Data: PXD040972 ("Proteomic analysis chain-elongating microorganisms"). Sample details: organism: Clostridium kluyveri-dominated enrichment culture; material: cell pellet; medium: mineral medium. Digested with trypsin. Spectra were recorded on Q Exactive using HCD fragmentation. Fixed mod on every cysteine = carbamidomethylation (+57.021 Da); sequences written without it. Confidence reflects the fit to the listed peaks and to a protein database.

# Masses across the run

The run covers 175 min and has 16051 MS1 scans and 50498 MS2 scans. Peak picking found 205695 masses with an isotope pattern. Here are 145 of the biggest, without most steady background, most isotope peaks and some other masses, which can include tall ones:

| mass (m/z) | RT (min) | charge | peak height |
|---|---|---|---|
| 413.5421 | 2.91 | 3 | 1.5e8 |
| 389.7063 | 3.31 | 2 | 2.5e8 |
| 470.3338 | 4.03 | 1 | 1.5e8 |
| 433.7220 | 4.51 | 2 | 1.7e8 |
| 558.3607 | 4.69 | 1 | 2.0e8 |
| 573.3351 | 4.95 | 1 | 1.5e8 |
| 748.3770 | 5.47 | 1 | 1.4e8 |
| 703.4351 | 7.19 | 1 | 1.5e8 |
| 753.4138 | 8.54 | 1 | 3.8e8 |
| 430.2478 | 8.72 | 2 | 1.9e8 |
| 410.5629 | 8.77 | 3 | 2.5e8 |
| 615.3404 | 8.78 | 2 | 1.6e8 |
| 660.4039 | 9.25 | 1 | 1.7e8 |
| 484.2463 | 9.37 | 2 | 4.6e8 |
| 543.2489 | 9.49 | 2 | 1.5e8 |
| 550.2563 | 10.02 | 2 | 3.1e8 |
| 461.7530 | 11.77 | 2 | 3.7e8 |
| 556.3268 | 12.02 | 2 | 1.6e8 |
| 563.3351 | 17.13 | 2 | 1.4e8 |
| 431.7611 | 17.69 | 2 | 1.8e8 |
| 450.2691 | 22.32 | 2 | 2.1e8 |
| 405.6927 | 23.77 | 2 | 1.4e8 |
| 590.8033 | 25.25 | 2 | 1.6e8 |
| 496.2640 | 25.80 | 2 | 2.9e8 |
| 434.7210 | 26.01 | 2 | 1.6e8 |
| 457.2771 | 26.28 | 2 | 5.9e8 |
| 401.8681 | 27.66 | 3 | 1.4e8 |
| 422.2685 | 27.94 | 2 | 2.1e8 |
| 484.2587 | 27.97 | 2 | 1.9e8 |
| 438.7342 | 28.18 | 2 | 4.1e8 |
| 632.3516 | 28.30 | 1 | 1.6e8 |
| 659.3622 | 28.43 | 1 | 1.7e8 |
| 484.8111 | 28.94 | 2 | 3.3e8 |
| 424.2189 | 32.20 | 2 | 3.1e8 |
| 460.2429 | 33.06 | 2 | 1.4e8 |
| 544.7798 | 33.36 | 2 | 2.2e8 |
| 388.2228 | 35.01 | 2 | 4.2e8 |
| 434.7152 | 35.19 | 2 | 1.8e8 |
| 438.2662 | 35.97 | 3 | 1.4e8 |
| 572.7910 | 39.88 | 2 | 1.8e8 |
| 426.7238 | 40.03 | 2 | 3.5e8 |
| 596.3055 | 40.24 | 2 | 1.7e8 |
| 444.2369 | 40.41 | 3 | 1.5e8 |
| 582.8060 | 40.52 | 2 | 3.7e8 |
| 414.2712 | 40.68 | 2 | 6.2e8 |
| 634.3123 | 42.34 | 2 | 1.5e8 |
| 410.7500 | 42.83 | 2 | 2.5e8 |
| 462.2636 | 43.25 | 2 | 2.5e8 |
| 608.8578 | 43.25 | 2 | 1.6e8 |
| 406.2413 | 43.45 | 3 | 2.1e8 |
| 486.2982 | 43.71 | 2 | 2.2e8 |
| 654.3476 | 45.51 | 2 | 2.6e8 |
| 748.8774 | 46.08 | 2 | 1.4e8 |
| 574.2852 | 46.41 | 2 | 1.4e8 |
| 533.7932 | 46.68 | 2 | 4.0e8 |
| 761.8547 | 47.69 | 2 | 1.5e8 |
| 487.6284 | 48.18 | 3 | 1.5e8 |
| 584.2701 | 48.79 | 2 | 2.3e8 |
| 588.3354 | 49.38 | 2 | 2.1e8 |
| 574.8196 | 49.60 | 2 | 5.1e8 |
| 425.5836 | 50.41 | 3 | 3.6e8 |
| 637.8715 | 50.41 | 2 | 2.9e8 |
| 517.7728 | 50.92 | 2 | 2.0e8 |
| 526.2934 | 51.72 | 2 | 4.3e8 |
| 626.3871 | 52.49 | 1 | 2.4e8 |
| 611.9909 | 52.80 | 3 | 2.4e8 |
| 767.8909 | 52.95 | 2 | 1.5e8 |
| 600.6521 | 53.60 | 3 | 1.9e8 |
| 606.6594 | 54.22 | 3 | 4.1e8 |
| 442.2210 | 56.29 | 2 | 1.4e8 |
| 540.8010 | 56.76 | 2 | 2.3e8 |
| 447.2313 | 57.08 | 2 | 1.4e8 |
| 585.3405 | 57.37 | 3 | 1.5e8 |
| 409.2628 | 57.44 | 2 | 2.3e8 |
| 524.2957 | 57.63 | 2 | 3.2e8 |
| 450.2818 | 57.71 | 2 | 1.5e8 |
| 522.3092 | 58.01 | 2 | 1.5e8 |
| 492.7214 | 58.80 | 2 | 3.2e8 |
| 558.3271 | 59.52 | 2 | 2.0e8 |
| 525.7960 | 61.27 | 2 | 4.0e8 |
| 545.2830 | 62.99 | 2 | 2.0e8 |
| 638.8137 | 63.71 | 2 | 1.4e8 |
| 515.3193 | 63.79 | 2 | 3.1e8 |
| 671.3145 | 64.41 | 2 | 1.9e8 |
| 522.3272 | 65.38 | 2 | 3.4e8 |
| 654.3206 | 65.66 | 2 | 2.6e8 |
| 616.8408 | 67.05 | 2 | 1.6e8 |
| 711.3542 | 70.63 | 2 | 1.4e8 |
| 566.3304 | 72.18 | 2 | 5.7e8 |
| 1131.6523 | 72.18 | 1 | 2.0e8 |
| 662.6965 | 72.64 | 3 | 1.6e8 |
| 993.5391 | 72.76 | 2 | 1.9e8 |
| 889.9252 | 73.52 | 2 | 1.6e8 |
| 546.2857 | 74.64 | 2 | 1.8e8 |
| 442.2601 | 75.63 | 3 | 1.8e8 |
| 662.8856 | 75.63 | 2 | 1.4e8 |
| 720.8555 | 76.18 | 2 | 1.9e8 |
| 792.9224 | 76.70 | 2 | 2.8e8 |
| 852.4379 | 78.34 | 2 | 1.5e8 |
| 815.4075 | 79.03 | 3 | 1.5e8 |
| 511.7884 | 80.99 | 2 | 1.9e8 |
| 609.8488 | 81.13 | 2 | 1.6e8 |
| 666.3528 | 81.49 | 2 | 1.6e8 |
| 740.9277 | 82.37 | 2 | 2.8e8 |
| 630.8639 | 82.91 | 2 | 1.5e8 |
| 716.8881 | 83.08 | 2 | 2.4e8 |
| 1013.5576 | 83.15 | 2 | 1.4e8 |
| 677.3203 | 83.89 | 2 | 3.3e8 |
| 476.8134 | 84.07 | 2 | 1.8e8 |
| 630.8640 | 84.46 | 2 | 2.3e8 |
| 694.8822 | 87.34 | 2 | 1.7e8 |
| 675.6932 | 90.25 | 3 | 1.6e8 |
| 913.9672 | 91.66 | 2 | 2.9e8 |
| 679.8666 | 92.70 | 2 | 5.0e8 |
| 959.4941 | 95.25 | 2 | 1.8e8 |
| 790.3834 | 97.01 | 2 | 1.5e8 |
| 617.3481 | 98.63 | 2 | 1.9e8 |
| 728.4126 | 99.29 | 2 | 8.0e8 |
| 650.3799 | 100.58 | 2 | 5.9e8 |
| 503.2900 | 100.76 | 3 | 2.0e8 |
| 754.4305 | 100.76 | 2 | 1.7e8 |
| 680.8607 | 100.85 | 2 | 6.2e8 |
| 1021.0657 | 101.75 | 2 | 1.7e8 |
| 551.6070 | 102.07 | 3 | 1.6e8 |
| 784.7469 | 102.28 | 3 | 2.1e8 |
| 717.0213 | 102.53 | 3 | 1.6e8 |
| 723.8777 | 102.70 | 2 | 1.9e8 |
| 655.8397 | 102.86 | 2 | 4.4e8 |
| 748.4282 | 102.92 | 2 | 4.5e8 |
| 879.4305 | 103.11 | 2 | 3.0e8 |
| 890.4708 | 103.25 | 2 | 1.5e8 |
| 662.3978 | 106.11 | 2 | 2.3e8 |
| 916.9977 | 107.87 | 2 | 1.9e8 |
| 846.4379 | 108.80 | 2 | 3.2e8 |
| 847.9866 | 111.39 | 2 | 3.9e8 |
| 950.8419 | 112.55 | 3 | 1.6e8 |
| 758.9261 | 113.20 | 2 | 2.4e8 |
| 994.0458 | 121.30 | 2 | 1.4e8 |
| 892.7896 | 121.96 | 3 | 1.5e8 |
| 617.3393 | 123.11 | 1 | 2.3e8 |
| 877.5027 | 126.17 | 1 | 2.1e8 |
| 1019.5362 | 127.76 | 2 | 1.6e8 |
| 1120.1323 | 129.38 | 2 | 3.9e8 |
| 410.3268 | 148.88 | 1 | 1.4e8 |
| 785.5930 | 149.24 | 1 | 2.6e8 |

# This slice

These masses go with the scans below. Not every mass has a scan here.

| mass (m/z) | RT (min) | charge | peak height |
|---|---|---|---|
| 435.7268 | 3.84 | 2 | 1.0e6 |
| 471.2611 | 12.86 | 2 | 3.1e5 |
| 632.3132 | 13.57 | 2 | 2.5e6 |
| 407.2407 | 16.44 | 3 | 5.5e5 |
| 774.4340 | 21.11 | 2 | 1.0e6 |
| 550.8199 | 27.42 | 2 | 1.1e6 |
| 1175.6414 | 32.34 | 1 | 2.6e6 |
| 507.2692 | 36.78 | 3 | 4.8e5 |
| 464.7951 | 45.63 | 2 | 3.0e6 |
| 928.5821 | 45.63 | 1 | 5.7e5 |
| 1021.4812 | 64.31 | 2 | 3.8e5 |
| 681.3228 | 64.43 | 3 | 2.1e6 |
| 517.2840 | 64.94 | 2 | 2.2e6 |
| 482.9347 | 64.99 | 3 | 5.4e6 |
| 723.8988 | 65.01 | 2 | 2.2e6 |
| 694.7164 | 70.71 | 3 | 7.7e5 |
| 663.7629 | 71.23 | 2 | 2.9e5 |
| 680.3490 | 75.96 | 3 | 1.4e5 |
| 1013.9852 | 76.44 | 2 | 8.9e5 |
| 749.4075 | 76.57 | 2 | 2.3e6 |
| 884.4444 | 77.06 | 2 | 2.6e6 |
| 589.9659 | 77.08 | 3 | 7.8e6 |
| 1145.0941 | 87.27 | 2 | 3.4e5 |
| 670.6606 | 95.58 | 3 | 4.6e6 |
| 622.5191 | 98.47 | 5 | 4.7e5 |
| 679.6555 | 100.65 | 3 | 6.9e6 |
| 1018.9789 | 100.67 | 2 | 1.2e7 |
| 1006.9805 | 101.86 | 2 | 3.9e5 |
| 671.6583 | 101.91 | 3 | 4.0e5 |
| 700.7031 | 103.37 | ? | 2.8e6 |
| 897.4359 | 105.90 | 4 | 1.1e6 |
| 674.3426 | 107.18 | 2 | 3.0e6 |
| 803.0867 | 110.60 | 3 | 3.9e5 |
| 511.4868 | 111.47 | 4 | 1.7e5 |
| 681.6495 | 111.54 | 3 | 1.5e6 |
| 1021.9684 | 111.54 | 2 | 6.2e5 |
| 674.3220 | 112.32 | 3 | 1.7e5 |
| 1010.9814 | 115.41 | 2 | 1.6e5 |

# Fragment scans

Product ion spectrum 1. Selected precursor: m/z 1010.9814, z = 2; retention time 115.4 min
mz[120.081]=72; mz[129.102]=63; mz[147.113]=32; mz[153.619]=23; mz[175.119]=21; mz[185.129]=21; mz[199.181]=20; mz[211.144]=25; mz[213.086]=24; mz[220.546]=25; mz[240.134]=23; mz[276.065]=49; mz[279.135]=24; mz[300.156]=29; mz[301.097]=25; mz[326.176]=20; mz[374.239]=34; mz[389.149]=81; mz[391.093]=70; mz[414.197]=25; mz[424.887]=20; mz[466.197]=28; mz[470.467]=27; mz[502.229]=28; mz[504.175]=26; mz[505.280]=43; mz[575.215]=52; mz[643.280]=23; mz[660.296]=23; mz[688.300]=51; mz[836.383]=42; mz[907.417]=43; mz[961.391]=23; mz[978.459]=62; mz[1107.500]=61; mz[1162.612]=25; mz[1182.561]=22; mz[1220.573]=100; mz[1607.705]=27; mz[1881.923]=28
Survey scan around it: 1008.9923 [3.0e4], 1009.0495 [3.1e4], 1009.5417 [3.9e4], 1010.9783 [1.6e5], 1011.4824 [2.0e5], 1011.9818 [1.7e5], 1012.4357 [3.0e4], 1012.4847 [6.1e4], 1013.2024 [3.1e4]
What each peak is: 147.11 = y1+; 374.24 = y3+; 505.28 = y4+; 836.38 = y7+; 907.42 = y8+; 978.46 = y9+; 1107.50 = y10+; 1220.57 = y11+; 185.13 = b2+; 300.16 = b3+; 575.22 = b5+; 688.30 = b6+; 129.10 = y1-H2O+; 389.15 = int. CDL; 391.09 = int. DCD; 504.18 = int. DCDL
Leading candidate: LADCDLIIEAASEDMNIK (confidence 99%)

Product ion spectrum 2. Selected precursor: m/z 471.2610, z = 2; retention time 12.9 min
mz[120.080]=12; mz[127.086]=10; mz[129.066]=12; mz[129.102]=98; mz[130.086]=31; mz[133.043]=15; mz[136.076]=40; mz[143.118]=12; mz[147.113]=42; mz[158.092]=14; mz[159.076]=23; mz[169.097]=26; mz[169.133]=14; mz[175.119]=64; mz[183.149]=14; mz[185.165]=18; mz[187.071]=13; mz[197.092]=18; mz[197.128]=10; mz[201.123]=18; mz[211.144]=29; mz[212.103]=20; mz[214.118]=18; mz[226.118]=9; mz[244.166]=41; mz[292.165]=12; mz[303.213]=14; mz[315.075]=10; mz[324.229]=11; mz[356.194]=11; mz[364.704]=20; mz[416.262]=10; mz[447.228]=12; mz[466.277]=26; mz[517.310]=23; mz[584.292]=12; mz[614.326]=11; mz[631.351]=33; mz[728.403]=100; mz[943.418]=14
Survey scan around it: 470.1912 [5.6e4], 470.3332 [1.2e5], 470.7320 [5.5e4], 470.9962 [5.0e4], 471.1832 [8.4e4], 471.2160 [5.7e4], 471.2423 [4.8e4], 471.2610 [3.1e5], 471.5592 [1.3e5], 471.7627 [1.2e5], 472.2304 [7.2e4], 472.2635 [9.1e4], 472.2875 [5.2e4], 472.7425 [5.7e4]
What each peak is: 175.12 = y1+; 416.26 = y3+; 517.31 = y4+; 631.35 = y5+; 728.40 = y6+; 364.70 = y6++; 214.12 = b2+; 158.09 = y1-NH3+; 614.33 = y5-NH3+; 356.19 = y6-NH3++; 197.09 = b2-NH3+
Leading candidate: VNPNTIQR (confidence 90%)

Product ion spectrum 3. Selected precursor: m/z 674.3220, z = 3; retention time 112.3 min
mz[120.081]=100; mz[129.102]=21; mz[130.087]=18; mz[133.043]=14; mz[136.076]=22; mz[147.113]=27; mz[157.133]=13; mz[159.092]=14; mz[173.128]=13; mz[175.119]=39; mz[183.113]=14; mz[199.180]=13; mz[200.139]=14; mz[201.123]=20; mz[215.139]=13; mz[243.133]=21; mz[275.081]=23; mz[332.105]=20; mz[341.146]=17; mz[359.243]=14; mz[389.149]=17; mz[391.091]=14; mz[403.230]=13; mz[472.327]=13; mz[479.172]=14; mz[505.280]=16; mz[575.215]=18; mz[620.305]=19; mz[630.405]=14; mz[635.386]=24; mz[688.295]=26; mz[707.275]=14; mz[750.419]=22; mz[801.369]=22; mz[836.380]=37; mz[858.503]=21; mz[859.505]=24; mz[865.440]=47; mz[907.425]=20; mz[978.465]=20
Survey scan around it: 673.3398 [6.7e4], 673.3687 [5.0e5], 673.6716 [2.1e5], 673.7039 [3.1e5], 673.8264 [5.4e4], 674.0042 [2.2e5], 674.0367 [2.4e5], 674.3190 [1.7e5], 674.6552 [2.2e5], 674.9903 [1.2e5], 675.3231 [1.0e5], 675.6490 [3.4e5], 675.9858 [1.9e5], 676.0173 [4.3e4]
Same neutral mass as scan 1, in a different charge state, but 3 min earlier. Shared peaks include scan 1's b5+, b6+, y1+, y4+, y7+, y8+ and y9+.
What each peak is: 147.11 = y1+; 505.28 = y4+; 620.31 = y5+; 836.38 = y7+; 907.43 = y8+; 978.47 = y9+; 575.22 = b5+; 688.30 = b6+; 801.37 = b7+; 129.10 = y1-H2O+; 130.09 = y1-NH3+; 157.13 = a2+; 389.15 = int. CDL; 391.09 = int. DCD; 133.04 = C(cam) immonium
Leading candidate: LADCDLIIEAASEDMNIK (confidence 99%)

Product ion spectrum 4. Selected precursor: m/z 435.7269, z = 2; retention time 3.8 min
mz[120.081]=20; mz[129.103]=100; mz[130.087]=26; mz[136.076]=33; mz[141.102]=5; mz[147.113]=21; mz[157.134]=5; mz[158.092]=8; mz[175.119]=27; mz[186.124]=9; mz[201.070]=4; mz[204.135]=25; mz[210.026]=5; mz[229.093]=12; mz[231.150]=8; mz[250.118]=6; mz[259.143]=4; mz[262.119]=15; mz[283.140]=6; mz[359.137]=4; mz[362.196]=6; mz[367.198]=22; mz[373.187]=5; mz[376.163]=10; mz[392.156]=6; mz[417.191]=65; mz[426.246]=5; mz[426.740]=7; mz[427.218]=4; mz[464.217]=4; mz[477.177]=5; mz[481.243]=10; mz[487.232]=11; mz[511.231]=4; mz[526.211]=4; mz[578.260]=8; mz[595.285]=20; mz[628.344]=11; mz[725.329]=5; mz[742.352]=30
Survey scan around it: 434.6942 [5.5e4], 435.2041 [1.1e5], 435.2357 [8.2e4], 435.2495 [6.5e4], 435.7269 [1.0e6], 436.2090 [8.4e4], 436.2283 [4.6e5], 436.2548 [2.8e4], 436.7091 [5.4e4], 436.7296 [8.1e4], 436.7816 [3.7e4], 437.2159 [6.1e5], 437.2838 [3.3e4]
What each peak is: 147.11 = y1+; 204.14 = y2+; 367.20 = y3+; 481.24 = y4+; 595.29 = y5+; 742.35 = y6+; 129.10 = y1-H2O+; 130.09 = y1-NH3+; 186.12 = y2-H2O+; 464.22 = y4-NH3+; 578.26 = y5-NH3+; 725.33 = y6-NH3+; 259.14 = b2-NH3+; 373.19 = b3-NH3+; 487.23 = b4-NH3+; 427.22 = precursor-NH3++; 229.09 = int. NN; 262.12 = int. FN; 376.16 = int. FNN; 392.16 = int. NNY; 120.08 = F immonium; 136.08 = Y immonium
Leading candidate: KFNNYGK (confidence 99%)

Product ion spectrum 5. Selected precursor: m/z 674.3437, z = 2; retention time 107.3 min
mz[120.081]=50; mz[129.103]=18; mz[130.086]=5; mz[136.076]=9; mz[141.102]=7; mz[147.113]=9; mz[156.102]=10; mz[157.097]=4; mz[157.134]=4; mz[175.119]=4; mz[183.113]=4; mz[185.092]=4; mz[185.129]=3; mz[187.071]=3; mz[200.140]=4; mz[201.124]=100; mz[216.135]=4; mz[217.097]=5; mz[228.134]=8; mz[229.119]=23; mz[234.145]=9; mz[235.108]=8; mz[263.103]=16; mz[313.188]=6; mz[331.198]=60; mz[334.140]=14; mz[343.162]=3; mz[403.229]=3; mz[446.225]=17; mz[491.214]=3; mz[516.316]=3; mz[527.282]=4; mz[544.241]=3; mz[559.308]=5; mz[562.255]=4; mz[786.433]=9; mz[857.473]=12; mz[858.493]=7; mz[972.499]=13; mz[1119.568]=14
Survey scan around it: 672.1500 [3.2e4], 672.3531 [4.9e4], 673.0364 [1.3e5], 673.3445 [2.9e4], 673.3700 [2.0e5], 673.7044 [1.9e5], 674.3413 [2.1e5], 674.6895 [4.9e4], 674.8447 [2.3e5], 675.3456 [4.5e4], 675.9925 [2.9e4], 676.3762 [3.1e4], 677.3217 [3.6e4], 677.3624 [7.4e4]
What each peak is: 147.11 = y1+; 234.15 = y2+; 331.20 = y3+; 446.23 = y4+; 559.31 = y5+; 786.43 = y7+; 857.47 = y8+; 972.50 = y9+; 1119.57 = y10+; 229.12 = b2+; 491.21 = b4+; 562.26 = b5+; 129.10 = y1-H2O+; 130.09 = y1-NH3+; 216.14 = y2-H2O+; 313.19 = y3-H2O+; 544.24 = b5-H2O+; 201.12 = a2+; 157.10 = int. PS-CO; 157.13 = int. AL-CO; 185.09 = int. PS; 185.13 = int. AL; 187.07 = int. DA; 200.14 = int. LN-CO; 228.13 = int. LN; 235.11 = int. FD-CO; 263.10 = int. FD; 334.14 = int. FDA; 343.16 = int. NID; 120.08 = F immonium
Leading candidate: DIFDALNIDPSK (confidence 99%)

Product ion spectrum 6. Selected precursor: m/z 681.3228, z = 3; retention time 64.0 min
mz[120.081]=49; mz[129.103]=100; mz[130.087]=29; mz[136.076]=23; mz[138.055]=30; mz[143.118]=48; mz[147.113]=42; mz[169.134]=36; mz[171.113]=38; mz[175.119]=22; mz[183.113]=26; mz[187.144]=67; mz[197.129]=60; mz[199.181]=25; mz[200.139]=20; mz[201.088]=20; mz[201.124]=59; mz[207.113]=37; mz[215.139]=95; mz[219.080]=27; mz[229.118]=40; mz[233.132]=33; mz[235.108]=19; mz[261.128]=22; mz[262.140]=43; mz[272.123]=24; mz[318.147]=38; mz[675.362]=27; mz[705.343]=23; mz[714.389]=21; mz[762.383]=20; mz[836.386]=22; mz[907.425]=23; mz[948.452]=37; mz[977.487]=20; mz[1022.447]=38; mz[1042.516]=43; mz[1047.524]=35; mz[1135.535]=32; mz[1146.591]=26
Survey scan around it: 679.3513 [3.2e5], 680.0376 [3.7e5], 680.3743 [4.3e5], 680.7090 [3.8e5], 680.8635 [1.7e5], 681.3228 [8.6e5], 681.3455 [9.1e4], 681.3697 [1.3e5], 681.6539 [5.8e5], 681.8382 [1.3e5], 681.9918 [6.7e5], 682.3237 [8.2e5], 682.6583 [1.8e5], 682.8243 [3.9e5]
What each peak is: 147.11 = y1+; 262.14 = y2+; 1042.52 = y10+; 171.11 = b2+; 318.15 = b3+; 129.10 = y1-H2O+; 130.09 = y1-NH3+; 143.12 = a2+; 120.08 = F immonium
Leading candidate: VAM(+15.99)LSFSTM(+15.99)GSASHELVDK (confidence 90%)

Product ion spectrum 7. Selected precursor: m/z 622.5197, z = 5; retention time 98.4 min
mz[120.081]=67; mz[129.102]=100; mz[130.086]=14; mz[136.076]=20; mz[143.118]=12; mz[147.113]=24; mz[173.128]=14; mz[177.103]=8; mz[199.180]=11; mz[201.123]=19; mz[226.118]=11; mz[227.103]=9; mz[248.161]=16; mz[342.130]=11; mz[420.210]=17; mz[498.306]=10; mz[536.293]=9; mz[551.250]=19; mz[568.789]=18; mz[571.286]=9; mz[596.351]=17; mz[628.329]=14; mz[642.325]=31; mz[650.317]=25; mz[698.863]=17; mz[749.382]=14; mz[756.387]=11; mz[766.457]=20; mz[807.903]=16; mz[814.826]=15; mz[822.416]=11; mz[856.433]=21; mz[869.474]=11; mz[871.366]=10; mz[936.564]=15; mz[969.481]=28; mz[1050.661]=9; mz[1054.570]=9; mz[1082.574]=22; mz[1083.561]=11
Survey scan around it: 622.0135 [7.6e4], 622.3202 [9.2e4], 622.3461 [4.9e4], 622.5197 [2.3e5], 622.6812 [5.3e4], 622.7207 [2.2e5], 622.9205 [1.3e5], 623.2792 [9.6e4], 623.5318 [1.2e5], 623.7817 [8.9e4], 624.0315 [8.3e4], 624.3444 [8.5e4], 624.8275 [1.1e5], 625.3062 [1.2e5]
What each peak is: 147.11 = y1+; 248.16 = y2+; 498.31 = y4+; 756.39 = y6+; 869.47 = y7+; 807.90 = y13++; 856.43 = y14++; 571.29 = y14+++; 568.79 = b11++; 642.33 = b12++; 698.86 = b13++; 129.10 = y1-H2O+; 130.09 = y1-NH3+; 628.33 = y10-H2O++; 342.13 = int. PED; 120.08 = F immonium
Leading candidate: GEKPLDGRPGEFLPPEDFEKIEEHLTK picked at isotope +1 (confidence 90%)

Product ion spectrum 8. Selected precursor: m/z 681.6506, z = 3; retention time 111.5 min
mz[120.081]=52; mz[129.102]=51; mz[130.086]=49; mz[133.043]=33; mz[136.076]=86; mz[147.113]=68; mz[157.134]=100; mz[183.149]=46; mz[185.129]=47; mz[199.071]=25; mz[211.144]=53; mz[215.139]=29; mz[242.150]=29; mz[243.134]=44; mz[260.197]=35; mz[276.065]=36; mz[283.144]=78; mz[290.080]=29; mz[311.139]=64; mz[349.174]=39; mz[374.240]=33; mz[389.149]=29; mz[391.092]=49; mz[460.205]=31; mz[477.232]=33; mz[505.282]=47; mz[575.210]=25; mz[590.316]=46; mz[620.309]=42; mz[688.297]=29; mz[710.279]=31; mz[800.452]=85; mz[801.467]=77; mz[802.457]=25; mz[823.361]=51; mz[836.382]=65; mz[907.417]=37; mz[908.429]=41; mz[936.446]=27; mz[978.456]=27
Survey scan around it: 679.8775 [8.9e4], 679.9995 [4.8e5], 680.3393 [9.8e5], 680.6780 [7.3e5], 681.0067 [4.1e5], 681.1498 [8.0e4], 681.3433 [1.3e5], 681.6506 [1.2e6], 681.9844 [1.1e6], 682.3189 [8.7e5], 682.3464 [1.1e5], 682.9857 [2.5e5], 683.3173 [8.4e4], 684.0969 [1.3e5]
Against scan 1, the neutral mass is about 21.98 Da heavier. The peaks in common include that scan's b2+, y1+, y3+, y4+, y7+, y8+ and y9+. Shifted by that mass: that scan's b6+ to 710.28.
What each peak is: 147.11 = y1+; 260.20 = y2+; 374.24 = y3+; 505.28 = y4+; 620.31 = y5+; 836.38 = y7+; 907.42 = y8+; 978.46 = y9+; 185.13 = b2+; 710.28 = b6+; 823.36 = b7+; 936.45 = b8+; 129.10 = y1-H2O+; 130.09 = y1-NH3+; 157.13 = a2+; 133.04 = C(cam) immonium
Leading candidate: LADCDLIIEAASEDMNIK with a sodium ion in place of a proton (+21.982 Da) (unlocalised) (confidence 90%)

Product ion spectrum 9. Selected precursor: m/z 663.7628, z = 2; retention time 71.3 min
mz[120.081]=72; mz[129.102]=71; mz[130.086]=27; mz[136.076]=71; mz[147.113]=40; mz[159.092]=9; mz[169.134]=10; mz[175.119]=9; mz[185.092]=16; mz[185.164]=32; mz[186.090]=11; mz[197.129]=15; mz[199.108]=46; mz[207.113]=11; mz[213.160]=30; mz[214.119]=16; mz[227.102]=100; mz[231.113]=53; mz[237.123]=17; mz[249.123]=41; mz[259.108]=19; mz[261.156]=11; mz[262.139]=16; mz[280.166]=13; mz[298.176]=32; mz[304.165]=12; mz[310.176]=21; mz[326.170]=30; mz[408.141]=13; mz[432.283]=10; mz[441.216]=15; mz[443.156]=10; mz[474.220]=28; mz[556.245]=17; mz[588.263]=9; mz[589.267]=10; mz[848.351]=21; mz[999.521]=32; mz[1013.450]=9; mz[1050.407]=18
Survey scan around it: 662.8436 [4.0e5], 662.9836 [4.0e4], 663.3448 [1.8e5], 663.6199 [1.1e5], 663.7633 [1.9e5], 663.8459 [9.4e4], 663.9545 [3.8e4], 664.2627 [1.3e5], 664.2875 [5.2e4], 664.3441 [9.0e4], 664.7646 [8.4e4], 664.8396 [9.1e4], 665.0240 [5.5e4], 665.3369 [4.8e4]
What each peak is: 147.11 = y1+; 310.18 = y2+; 441.22 = y3+; 556.25 = y4+; 848.35 = y6+; 1050.41 = y8+; 129.10 = y1-H2O+; 130.09 = y1-NH3+; 259.11 = b2-H2O+; 249.12 = a2+; 408.14 = int. DYE; 120.08 = F immonium; 136.08 = Y immonium
Leading candidate: EFSDYEDMYK (confidence 99%)

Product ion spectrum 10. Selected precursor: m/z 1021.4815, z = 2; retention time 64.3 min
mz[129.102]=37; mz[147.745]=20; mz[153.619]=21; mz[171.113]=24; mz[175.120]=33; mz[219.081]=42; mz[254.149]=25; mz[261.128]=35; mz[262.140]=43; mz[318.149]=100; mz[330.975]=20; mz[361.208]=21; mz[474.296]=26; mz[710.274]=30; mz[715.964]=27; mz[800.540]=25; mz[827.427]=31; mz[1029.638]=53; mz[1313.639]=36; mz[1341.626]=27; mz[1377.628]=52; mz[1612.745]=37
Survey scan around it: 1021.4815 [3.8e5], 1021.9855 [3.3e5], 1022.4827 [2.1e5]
Same neutral mass as scan 6, in a different charge state and at about the same time. Shared peaks include that scan's b2+, b3+ and y2+.
What each peak is: 262.14 = y2+; 361.21 = y3+; 474.30 = y4+; 827.43 = y7+; 1377.63 = y13+; 171.11 = b2+; 318.15 = b3+; 129.10 = y1-H2O+; 1313.64 = y13-CH4SO+; 254.15 = b3-CH4SO+
Leading candidate: VAM(+15.99)LSFSTM(+15.99)GSASHELVDK (confidence 90%)

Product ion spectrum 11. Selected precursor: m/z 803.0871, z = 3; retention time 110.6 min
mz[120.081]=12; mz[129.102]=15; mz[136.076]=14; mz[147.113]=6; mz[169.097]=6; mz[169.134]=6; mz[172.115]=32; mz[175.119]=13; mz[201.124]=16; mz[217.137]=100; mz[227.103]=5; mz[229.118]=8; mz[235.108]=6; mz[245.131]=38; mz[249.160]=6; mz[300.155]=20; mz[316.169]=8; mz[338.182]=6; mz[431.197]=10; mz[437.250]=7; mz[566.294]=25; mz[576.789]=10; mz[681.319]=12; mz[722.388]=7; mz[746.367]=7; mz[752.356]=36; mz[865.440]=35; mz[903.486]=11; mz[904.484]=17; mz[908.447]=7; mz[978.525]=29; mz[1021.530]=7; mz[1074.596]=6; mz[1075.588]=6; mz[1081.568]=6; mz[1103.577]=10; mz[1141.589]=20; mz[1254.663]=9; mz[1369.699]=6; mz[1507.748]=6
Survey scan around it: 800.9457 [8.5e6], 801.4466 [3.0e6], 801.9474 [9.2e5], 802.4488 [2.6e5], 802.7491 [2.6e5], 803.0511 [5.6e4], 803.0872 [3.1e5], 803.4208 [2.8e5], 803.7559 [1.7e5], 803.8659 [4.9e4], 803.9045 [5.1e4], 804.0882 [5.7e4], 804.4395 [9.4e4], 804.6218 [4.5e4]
What each peak is: 175.12 = y1+; 338.18 = y2+; 437.25 = y3+; 566.29 = y4+; 681.32 = y5+; 752.36 = y6+; 865.44 = y7+; 978.53 = y8+; 1141.59 = y9+; 1254.66 = y10+; 1369.70 = y11+; 1081.57 = y18++; 245.13 = b2+; 316.17 = b3+; 431.20 = b4+; 576.79 = b10++; 217.14 = a2+; 201.12 = int. DI-CO; 229.12 = int. DI; 300.16 = int. LAD; 136.08 = Y immonium
Leading candidate: MLADIVKEHDLYLIADEVYR picked at isotope +1 (confidence 99%)

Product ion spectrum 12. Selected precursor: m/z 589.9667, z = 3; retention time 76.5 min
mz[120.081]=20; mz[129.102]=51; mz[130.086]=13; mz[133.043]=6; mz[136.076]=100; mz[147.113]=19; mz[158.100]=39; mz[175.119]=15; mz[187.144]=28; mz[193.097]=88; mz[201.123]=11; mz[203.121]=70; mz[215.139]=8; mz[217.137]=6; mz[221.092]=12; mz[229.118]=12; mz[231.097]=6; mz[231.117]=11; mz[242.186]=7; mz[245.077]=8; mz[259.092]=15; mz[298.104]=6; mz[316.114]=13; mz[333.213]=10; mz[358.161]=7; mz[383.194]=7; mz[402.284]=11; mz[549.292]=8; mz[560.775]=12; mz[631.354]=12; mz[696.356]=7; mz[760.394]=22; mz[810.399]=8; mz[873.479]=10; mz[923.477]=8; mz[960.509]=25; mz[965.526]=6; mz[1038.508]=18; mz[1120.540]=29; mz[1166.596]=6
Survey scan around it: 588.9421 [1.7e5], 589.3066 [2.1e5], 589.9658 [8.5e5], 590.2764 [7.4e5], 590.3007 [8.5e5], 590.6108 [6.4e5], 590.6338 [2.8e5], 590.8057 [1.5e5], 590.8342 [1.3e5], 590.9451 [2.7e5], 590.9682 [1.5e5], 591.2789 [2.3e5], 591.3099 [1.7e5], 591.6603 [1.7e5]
What each peak is: 147.11 = y1+; 333.21 = y3+; 549.29 = y5+; 696.36 = y6+; 810.40 = y7+; 923.48 = y8+; 1038.51 = y9+; 1166.60 = y10+; 231.12 = b2+; 129.10 = y1-H2O+; 130.09 = y1-NH3+; 203.12 = a2+; 358.16 = int. VEE; 120.08 = F immonium
Leading candidate: MVEEIKDINFSESVK (confidence 99%)

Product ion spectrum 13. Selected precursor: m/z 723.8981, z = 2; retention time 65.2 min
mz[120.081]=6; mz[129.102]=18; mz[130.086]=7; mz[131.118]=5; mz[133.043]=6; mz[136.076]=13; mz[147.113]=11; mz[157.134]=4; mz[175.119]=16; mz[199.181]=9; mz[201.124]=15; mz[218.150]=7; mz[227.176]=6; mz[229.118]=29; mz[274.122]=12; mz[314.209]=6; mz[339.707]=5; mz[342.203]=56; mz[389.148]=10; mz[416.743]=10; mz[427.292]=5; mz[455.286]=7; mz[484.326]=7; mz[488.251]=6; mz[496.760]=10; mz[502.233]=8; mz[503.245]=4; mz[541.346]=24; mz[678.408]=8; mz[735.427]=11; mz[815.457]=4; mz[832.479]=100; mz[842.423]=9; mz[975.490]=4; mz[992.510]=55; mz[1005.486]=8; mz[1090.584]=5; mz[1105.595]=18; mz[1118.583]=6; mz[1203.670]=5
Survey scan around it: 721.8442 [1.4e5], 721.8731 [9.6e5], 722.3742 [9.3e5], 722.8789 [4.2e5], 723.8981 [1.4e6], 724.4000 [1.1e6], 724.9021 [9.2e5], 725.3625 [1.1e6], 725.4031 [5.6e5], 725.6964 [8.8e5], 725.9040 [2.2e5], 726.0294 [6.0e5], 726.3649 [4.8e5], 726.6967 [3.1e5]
What each peak is: 175.12 = y1+; 484.33 = y4+; 541.35 = y5+; 678.41 = y6+; 339.71 = y6++; 735.43 = y7+; 832.48 = y8+; 416.74 = y8++; 992.51 = y9+; 496.76 = y9++; 1105.60 = y10+; 229.12 = b2+; 342.20 = b3+; 455.29 = b4+; 815.46 = y8-NH3+; 975.49 = y9-NH3+; 488.25 = y9-NH3++; 201.12 = a2+; 314.21 = a3+; 427.29 = a4+; 199.18 = int. II-CO; 227.18 = int. II; 274.12 = int. IC; 502.23 = int. DIIC; 133.04 = C(cam) immonium
Leading candidate: IDIICPGHGPVLR (confidence 99%)

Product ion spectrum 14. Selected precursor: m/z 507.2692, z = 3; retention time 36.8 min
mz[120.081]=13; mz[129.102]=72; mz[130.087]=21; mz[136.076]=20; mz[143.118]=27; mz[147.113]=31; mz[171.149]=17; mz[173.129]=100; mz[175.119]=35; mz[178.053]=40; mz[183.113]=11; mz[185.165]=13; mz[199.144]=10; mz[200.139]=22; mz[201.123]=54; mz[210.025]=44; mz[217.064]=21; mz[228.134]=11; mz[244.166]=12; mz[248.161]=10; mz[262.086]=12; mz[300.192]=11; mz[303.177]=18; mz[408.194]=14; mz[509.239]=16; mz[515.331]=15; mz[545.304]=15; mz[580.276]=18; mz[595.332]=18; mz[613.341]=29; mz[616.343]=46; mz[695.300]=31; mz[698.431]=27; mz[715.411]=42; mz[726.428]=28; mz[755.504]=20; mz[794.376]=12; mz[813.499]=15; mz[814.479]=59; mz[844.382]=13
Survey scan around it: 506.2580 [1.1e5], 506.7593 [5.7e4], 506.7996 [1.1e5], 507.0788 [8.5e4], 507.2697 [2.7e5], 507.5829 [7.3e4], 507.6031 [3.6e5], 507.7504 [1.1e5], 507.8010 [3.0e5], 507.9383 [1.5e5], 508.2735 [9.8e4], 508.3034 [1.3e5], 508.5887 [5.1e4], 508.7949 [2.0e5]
What each peak is: -
Leading candidate: no confident match

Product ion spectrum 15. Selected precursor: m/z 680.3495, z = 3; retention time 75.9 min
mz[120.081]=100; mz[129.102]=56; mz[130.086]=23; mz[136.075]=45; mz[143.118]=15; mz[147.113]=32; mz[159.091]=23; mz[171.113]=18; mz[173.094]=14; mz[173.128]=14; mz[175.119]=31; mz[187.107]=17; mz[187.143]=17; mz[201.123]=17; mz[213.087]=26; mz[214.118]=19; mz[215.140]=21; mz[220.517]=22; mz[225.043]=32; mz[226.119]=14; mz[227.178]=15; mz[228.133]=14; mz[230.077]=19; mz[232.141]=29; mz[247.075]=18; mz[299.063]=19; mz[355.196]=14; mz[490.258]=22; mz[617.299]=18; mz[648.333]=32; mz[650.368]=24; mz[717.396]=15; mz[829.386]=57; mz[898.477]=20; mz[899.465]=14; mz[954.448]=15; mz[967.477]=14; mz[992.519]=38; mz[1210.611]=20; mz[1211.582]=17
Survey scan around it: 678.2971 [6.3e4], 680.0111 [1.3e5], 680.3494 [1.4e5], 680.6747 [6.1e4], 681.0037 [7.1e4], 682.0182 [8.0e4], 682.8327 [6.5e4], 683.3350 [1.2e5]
What each peak is: 147.11 = y1+; 490.26 = y5+; 717.40 = y7+; 967.48 = y9+; 1210.61 = y11+; 173.09 = b2+; 129.10 = y1-H2O+; 130.09 = y1-NH3+; 187.11 = y2-NH3+; 136.08 = Y immonium; 159.09 = W immonium
Leading candidate: ATIDAGWIDKSYQVGQTGK picked at isotope +1 (confidence 85%)

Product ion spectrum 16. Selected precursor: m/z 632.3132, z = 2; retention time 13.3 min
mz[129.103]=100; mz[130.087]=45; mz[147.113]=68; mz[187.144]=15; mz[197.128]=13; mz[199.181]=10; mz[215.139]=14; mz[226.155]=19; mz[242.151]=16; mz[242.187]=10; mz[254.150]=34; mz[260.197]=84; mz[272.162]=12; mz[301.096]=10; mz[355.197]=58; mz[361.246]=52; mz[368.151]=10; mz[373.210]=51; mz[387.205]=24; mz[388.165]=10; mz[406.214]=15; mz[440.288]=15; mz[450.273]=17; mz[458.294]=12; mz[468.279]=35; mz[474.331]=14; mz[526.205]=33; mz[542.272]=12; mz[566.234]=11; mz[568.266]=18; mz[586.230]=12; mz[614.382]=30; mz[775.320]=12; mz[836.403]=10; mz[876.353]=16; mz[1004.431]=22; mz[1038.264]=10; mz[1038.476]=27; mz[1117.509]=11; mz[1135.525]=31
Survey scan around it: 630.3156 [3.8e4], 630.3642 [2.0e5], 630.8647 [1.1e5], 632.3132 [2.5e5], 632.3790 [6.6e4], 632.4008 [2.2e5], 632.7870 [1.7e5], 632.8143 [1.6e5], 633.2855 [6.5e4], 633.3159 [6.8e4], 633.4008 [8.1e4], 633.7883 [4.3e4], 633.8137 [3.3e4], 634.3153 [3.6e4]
What each peak is: -
Leading candidate: unknown

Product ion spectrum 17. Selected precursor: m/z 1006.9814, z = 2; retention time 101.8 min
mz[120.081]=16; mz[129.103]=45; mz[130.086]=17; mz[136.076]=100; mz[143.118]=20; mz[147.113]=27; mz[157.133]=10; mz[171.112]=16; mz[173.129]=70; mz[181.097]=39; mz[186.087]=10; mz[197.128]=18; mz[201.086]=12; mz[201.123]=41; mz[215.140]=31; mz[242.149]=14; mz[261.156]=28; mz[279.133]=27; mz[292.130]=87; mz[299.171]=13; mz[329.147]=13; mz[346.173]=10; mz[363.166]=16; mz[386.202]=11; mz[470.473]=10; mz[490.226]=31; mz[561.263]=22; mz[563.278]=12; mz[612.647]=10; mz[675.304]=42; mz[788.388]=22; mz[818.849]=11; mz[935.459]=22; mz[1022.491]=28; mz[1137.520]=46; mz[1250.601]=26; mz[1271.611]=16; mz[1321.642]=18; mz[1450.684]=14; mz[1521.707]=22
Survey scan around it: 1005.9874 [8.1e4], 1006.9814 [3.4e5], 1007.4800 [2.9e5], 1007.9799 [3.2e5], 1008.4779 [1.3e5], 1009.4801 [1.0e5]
What each peak is: 147.11 = y1+; 261.16 = y2+; 490.23 = y4+; 561.26 = y5+; 675.30 = y6+; 788.39 = y7+; 935.46 = y8+; 1022.49 = y9+; 1137.52 = y10+; 1250.60 = y11+; 1321.64 = y12+; 1450.68 = y13+; 1521.71 = y14+; 201.12 = b2+; 563.28 = b5+; 129.10 = y1-H2O+; 130.09 = y1-NH3+; 346.17 = b3-H2O+; 173.13 = a2+; 186.09 = int. NA; 201.09 = int. AE; 292.13 = int. YQ; 299.17 = int. LNA; 329.15 = int. QAE; 363.17 = int. YQA; 120.08 = F immonium; 136.08 = Y immonium
Leading candidate: TVYQAEALDSFLNANDNK (confidence 99%)

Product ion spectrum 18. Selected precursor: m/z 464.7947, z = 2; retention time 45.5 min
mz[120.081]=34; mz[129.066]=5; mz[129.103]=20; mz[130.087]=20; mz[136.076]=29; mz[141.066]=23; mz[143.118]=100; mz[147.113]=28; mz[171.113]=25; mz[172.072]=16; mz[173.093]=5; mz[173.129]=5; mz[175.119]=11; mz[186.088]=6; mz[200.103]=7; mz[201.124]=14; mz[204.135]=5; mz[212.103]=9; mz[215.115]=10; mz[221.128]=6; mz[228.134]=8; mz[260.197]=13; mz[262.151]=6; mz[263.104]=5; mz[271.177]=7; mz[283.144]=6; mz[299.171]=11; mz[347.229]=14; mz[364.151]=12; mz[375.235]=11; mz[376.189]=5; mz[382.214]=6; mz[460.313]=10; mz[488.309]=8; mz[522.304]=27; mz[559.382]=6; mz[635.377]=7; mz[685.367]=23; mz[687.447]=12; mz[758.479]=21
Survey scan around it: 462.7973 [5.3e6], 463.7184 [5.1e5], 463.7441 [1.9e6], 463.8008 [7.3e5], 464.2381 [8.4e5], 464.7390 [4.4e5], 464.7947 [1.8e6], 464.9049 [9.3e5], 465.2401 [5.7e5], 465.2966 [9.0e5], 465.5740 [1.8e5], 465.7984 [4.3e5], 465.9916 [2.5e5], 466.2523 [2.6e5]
What each peak is: 147.11 = y1+; 347.23 = y3+; 460.31 = y4+; 559.38 = y5+; 687.45 = y7+; 758.48 = y8+; 171.11 = b2+; 299.17 = b4+; 129.10 = y1-H2O+; 130.09 = y1-NH3+; 143.12 = a2+; 271.18 = a4+; 129.07 = int. AG; 173.13 = int. TV-CO; 200.10 = int. AGA; 201.12 = int. TV; 228.13 = int. GAV
Leading candidate: GIAGAVITVK (confidence 99%)

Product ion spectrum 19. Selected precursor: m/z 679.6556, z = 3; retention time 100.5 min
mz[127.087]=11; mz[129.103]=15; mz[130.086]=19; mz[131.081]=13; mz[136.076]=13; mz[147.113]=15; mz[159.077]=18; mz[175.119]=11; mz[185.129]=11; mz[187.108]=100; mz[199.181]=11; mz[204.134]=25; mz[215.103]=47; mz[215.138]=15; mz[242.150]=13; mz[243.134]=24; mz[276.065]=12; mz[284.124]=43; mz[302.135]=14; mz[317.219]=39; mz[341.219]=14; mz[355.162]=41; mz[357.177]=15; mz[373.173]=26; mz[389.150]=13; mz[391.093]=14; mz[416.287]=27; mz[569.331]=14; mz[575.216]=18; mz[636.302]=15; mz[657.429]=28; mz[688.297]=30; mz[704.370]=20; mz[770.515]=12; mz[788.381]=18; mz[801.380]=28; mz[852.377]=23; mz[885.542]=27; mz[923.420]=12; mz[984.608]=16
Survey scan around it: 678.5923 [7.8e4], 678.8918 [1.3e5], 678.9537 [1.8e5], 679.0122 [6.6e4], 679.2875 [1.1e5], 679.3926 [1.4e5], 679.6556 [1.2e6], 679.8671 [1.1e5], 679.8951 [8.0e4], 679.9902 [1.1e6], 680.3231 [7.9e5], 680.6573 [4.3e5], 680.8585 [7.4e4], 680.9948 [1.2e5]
Compared with scan 1, this peptide measures about 16.00 Da heavier. The peaks in common include scan 1's b2+, b5+, b6+ and y1+. Shifted by that mass: that scan's y7+ to 852.38, y8+ to 923.42.
What each peak is: 147.11 = y1+; 636.30 = y5+; 852.38 = y7+; 923.42 = y8+; 185.13 = b2+; 575.22 = b5+; 688.30 = b6+; 801.38 = b7+; 129.10 = y1-H2O+; 130.09 = y1-NH3+; 788.38 = y7-CH4SO+
Leading candidate: LADCDLIIEAASEDM(+15.99)NIK (confidence 90%)

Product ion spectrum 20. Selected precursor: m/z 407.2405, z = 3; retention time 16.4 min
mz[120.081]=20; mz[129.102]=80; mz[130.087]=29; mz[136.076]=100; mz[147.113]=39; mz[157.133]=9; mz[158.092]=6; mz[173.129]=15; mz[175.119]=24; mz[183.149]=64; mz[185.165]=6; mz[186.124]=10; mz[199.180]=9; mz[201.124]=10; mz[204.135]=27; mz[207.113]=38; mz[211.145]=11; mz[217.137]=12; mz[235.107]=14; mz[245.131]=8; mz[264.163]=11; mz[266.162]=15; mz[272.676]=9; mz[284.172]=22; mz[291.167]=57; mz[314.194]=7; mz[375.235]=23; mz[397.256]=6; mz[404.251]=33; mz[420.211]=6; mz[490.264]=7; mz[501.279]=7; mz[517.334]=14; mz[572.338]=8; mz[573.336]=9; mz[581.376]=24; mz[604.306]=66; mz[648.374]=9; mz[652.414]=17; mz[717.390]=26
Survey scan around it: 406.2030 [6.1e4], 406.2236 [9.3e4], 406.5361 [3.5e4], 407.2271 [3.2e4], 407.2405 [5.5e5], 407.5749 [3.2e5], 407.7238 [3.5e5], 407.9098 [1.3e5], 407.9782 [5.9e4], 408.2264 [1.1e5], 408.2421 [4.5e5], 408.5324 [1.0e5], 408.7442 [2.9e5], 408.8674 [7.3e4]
What each peak is: 147.11 = y1+; 204.14 = y2+; 291.17 = y3+; 404.25 = y4+; 517.33 = y5+; 648.37 = y6+; 129.10 = b2++; 572.34 = b5+; 130.09 = y1-NH3+; 186.12 = y2-H2O+
Leading candidate: KKDTVMIISGK (confidence 99%)

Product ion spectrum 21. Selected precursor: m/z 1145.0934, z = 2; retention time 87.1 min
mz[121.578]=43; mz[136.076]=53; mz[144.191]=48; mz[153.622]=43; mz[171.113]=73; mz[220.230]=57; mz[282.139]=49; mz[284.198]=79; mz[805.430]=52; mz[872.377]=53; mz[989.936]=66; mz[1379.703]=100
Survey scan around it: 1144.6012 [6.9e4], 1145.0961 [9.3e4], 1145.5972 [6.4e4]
What each peak is: 805.43 = y7+; 1379.70 = y13+; 171.11 = b2+; 284.20 = b3+; 136.08 = Y immonium
Leading candidate: AVIVNSPNNPSGAVYSEDTILK picked at isotope +1 (confidence 60%)

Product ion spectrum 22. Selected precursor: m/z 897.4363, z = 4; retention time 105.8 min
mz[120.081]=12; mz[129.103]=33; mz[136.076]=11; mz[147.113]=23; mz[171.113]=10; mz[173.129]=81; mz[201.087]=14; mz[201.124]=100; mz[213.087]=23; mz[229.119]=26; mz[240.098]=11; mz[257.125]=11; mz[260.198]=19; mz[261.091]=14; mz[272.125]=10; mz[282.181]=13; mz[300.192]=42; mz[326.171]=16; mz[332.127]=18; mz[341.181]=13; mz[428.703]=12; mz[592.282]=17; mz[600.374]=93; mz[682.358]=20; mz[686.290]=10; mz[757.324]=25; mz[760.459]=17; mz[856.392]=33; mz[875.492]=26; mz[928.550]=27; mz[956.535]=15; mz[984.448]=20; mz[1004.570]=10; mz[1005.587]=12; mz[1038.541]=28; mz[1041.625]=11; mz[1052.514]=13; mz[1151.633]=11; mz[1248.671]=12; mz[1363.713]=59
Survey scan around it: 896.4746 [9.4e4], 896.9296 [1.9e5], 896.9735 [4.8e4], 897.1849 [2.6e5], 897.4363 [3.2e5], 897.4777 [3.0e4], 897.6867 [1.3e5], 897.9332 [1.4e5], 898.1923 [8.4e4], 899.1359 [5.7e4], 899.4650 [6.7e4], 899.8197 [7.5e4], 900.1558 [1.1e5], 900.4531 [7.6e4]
What each peak is: 147.11 = y1+; 260.20 = y2+; 600.37 = y6+; 928.55 = y10+; 1041.63 = y11+; 686.29 = b7+; 757.32 = b8+; 856.39 = b9+; 428.70 = b9++; 984.45 = b10+; 592.28 = b12++; 129.10 = y1-H2O+; 272.13 = int. AEA; 282.18 = int. SVI-H2O; 300.19 = int. SVI; 341.18 = int. PGSV; 120.08 = F immonium
Leading candidate: HAFEGGSAVQQAEAVMADEDNEKEIGASIPGSVIK picked at isotope +2 (confidence 70%); or HAFEGGSAVQQAEAVMADEDN(+0.98)EKEIGASIPGSVIK picked at isotope +1 (confidence 20%)
The extra dalton could be deamidation or an isotope peak.

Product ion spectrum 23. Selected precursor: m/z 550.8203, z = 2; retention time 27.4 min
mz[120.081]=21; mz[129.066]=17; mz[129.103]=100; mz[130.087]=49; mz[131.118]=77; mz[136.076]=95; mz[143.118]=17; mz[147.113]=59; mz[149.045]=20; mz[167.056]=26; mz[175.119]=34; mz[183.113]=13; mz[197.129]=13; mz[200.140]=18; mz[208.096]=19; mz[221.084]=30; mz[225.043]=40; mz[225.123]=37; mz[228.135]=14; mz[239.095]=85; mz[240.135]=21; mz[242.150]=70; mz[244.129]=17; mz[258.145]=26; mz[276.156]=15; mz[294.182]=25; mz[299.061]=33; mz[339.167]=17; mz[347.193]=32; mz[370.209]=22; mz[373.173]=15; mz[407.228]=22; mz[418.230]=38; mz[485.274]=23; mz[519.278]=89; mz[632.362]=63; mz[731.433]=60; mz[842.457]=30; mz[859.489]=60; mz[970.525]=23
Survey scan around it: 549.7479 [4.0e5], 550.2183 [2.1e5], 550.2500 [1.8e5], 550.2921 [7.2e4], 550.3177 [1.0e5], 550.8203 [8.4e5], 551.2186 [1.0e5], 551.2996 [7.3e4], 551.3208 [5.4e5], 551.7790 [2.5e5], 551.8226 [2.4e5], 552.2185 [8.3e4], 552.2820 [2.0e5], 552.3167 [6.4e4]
What each peak is: 147.11 = y1+; 276.16 = y2+; 347.19 = y3+; 418.23 = y4+; 519.28 = y5+; 632.36 = y6+; 731.43 = y7+; 859.49 = y8+; 242.15 = b2+; 370.21 = b3+; 129.10 = y1-H2O+; 130.09 = y1-NH3+; 258.15 = y2-H2O+; 842.46 = y8-NH3+; 970.53 = y9-NH3+; 485.27 = y9-H2O++; 225.12 = b2-NH3+; 200.14 = int. QV-CO; 228.14 = int. QV; 244.13 = int. TAA; 373.17 = int. TAAE
Leading candidate: IQQVITAAEK (confidence 99%)

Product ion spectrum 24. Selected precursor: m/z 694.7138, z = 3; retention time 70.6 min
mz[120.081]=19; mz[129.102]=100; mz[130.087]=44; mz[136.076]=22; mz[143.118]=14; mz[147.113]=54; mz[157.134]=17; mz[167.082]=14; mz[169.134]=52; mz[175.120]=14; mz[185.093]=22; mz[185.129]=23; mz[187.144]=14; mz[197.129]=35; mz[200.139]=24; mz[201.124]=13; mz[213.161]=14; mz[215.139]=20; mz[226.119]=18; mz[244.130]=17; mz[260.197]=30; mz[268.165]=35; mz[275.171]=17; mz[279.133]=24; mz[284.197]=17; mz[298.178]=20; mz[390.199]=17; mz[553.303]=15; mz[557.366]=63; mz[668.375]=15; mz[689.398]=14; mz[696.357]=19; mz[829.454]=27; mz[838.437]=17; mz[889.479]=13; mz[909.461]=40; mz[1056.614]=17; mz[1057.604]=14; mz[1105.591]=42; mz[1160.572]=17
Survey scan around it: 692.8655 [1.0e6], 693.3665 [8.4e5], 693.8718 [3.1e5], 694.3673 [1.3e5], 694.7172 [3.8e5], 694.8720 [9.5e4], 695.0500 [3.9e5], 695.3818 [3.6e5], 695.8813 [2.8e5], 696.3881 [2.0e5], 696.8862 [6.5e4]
What each peak is: 147.11 = y1+; 260.20 = y2+; 187.14 = y3++; 557.37 = y5+; 1056.61 = y10+; 244.13 = b2+; 889.48 = b8+; 129.10 = y1-H2O+; 130.09 = y1-NH3+; 226.12 = b2-H2O+; 298.18 = int. TVP; 136.08 = Y immonium
Leading candidate: KDYGLNVVHGQNTVPSIIK (confidence 90%)

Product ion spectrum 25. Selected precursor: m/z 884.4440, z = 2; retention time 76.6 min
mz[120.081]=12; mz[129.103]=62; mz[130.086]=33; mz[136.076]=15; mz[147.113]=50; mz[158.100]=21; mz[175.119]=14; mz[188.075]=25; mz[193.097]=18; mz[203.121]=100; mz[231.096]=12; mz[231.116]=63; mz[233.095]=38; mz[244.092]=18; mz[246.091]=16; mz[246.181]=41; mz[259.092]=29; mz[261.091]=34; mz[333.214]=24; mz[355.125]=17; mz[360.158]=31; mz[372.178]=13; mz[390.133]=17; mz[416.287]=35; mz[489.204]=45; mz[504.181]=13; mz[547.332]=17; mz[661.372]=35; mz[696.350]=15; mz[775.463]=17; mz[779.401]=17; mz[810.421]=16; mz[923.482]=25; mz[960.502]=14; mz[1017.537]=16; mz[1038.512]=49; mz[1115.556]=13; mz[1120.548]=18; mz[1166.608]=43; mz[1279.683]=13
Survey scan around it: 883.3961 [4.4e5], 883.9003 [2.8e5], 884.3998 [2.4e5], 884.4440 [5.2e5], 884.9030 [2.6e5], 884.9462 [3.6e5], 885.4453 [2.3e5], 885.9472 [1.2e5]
Same neutral mass as scan 12, at another charge and at about the same time. Recurring here: that scan's b2+, y1+, y3+, y6+, y8+, y9+ and y10+.
What each peak is: 147.11 = y1+; 246.18 = y2+; 333.21 = y3+; 696.35 = y6+; 923.48 = y8+; 1038.51 = y9+; 1166.61 = y10+; 1279.68 = y11+; 231.12 = b2+; 360.16 = b3+; 489.20 = b4+; 129.10 = y1-H2O+; 130.09 = y1-NH3+; 810.42 = y14-NH3++; 203.12 = a2+; 231.10 = int. EE-CO; 259.09 = int. EE; 372.18 = int. EEI; 120.08 = F immonium
Leading candidate: MVEEIKDINFSESVK (confidence 99%)

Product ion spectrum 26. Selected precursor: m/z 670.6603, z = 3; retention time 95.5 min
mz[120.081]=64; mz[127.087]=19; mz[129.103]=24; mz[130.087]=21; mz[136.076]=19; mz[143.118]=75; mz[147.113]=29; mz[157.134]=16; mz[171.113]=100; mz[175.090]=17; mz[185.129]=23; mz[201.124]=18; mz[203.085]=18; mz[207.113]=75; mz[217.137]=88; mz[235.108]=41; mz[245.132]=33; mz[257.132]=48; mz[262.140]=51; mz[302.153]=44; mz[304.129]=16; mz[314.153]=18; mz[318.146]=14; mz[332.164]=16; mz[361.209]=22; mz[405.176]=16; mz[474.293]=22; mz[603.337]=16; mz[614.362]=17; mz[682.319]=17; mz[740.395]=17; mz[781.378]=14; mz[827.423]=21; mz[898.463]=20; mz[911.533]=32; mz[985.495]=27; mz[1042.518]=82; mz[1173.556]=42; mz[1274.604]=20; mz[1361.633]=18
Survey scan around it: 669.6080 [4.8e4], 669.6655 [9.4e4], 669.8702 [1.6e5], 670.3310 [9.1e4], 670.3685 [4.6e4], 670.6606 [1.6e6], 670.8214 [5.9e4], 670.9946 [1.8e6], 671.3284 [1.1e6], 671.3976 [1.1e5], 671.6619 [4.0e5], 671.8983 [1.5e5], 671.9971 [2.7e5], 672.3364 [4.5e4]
Relative to scan 6, the neutral mass is about 31.99 Da lighter. The peaks in common include scan 6's b2+, y1+, y2+ and y10+.
What each peak is: 147.11 = y1+; 262.14 = y2+; 361.21 = y3+; 474.29 = y4+; 603.34 = y5+; 740.40 = y6+; 827.42 = y7+; 898.46 = y8+; 985.50 = y9+; 1042.52 = y10+; 1173.56 = y11+; 1274.60 = y12+; 1361.63 = y13+; 171.11 = b2+; 302.15 = b3+; 129.10 = y1-H2O+; 130.09 = y1-NH3+; 143.12 = a2+; 175.09 = int. AM-CO; 201.12 = int. LS; 203.09 = int. AM; 207.11 = int. SF-CO; 217.14 = int. ML-CO; 235.11 = int. SF; 245.13 = int. ML; 314.15 = int. MLS-H2O; 332.16 = int. MLS; 120.08 = F immonium
Leading candidate: VAMLSFSTMGSASHELVDK (confidence 99%)

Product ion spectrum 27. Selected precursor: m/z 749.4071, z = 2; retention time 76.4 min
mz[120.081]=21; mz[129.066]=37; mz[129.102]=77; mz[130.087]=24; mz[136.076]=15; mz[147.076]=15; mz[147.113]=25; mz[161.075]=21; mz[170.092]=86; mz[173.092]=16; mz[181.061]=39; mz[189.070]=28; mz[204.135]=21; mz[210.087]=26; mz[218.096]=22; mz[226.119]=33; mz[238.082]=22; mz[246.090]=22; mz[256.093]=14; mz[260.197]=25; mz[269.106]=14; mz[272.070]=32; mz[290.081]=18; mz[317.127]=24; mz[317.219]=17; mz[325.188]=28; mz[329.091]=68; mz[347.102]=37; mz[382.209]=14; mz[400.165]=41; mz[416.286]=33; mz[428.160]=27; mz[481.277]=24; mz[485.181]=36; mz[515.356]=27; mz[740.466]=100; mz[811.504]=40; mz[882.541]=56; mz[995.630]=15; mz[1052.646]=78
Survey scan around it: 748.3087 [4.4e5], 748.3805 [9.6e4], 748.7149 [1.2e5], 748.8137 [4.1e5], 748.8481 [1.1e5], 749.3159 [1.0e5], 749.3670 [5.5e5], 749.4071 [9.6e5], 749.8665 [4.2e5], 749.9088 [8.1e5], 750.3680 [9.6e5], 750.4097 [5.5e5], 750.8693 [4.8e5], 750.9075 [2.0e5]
What each peak is: 147.11 = y1+; 260.20 = y2+; 416.29 = y4+; 515.36 = y5+; 740.47 = y7+; 811.50 = y8+; 882.54 = y9+; 995.63 = y10+; 1052.65 = y11+; 290.08 = b2+; 347.10 = b3+; 129.10 = y1-H2O+; 130.09 = y1-NH3+; 272.07 = b2-H2O+; 329.09 = b3-H2O+; 428.16 = b4-H2O+; 485.18 = b5-H2O+; 226.12 = int. PQ; 317.13 = int. CGV; 325.19 = int. PQV; 382.21 = int. PQVG; 481.28 = int. PQVGV
Leading candidate: ECGVGLAAPQVGVLK (confidence 99%)

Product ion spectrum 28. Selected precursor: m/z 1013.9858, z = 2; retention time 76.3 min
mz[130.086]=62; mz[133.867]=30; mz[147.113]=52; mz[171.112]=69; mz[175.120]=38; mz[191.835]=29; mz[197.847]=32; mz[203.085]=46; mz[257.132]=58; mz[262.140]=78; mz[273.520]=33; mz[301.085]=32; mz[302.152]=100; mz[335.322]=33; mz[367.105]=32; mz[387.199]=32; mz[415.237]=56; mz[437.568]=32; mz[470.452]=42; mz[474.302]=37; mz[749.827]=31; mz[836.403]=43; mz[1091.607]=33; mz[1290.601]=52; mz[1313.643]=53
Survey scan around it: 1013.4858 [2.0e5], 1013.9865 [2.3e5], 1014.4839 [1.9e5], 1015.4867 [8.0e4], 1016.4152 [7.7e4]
What each peak is: 147.11 = y1+; 262.14 = y2+; 1290.60 = y12+; 171.11 = b2+; 302.15 = b3+; 415.24 = b4+; 130.09 = y1-NH3+; 203.09 = int. AM
Leading candidate: VAMLSFSTM(+15.99)GSASHELVDK picked at isotope +1 (confidence 90%)

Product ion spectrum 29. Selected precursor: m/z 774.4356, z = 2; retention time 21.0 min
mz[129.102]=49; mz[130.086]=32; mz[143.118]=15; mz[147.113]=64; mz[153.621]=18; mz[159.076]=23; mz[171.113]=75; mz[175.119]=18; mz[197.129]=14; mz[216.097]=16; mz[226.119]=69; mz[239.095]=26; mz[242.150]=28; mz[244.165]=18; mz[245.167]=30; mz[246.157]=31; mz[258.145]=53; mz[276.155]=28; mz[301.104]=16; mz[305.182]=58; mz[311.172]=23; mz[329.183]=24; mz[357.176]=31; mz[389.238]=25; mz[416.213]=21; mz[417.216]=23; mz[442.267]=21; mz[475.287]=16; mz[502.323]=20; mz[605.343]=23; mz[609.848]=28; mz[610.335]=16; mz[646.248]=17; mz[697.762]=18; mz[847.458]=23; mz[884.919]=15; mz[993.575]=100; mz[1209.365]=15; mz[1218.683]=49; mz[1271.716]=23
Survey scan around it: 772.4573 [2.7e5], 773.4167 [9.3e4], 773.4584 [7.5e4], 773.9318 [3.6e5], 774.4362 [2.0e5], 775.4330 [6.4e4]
What each peak is: 147.11 = y1+; 276.16 = y2+; 389.24 = y3+; 502.32 = y4+; 993.58 = y8+; 1218.68 = y10+; 609.85 = y10++; 171.11 = b2+; 242.15 = b3+; 329.18 = b4+; 1271.72 = b12+; 129.10 = y1-H2O+; 130.09 = y1-NH3+; 258.15 = y2-H2O+; 311.17 = b4-H2O+; 143.12 = a2+; 159.08 = int. AS; 216.10 = int. GAS; 226.12 = int. PQ; 605.34 = int. PHKEI
Leading candidate: IGASPQPHKEILEK picked at isotope +1 (confidence 99%)

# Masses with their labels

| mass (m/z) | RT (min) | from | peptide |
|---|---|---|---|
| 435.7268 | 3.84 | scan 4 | KFNNYGK |
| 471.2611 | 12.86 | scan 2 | VNPNTIQR |
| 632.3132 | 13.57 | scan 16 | not assigned |
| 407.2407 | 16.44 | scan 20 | KKDTVMIISGK |
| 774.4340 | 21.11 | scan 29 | IGASPQPHKEILEK picked at isotope +1 |
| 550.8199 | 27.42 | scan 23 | IQQVITAAEK |
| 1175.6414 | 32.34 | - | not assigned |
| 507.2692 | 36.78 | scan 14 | not assigned |
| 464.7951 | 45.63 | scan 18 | GIAGAVITVK |
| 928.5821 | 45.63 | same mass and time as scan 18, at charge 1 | GIAGAVITVK |
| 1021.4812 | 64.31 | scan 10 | VAM(+15.99)LSFSTM(+15.99)GSASHELVDK |
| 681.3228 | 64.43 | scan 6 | VAM(+15.99)LSFSTM(+15.99)GSASHELVDK |
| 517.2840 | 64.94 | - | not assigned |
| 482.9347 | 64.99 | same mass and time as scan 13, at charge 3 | IDIICPGHGPVLR |
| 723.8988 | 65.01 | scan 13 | IDIICPGHGPVLR |
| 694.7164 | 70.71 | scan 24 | KDYGLNVVHGQNTVPSIIK |
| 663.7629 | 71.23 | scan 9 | EFSDYEDMYK |
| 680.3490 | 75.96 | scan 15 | ATIDAGWIDKSYQVGQTGK picked at isotope +1 |
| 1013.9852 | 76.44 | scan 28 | VAMLSFSTM(+15.99)GSASHELVDK picked at isotope +1 |
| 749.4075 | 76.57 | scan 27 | ECGVGLAAPQVGVLK |
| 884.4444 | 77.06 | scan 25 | MVEEIKDINFSESVK |
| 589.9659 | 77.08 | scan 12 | MVEEIKDINFSESVK |
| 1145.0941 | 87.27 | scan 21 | AVIVNSPNNPSGAVYSEDTILK picked at isotope +1 (uncertain) |
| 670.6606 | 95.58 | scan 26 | VAMLSFSTMGSASHELVDK |
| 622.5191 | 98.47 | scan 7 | GEKPLDGRPGEFLPPEDFEKIEEHLTK picked at isotope +1 |
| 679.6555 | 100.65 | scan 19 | LADCDLIIEAASEDM(+15.99)NIK |
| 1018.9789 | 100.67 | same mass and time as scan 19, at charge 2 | LADCDLIIEAASEDM(+15.99)NIK |
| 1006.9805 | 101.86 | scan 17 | TVYQAEALDSFLNANDNK |
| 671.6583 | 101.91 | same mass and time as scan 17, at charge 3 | TVYQAEALDSFLNANDNK |
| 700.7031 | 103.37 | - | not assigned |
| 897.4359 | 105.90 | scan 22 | HAFEGGSAVQQAEAVMADEDNEKEIGASIPGSVIK picked at isotope +2 (uncertain) |
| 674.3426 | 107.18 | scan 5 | DIFDALNIDPSK |
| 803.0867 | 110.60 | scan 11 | MLADIVKEHDLYLIADEVYR picked at isotope +1 |
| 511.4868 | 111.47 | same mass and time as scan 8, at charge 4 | LADCDLIIEAASEDMNIK with a sodium ion in place of a proton (+21.982 Da); the site is not settled |
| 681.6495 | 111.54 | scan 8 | LADCDLIIEAASEDMNIK, carrying a sodium ion in place of a proton (+21.982 Da) at an undetermined site |
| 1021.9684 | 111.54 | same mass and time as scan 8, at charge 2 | LADCDLIIEAASEDMNIK with a sodium ion in place of a proton (+21.982 Da); the site is not settled |
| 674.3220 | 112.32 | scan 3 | LADCDLIIEAASEDMNIK |
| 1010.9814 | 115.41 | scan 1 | LADCDLIIEAASEDMNIK |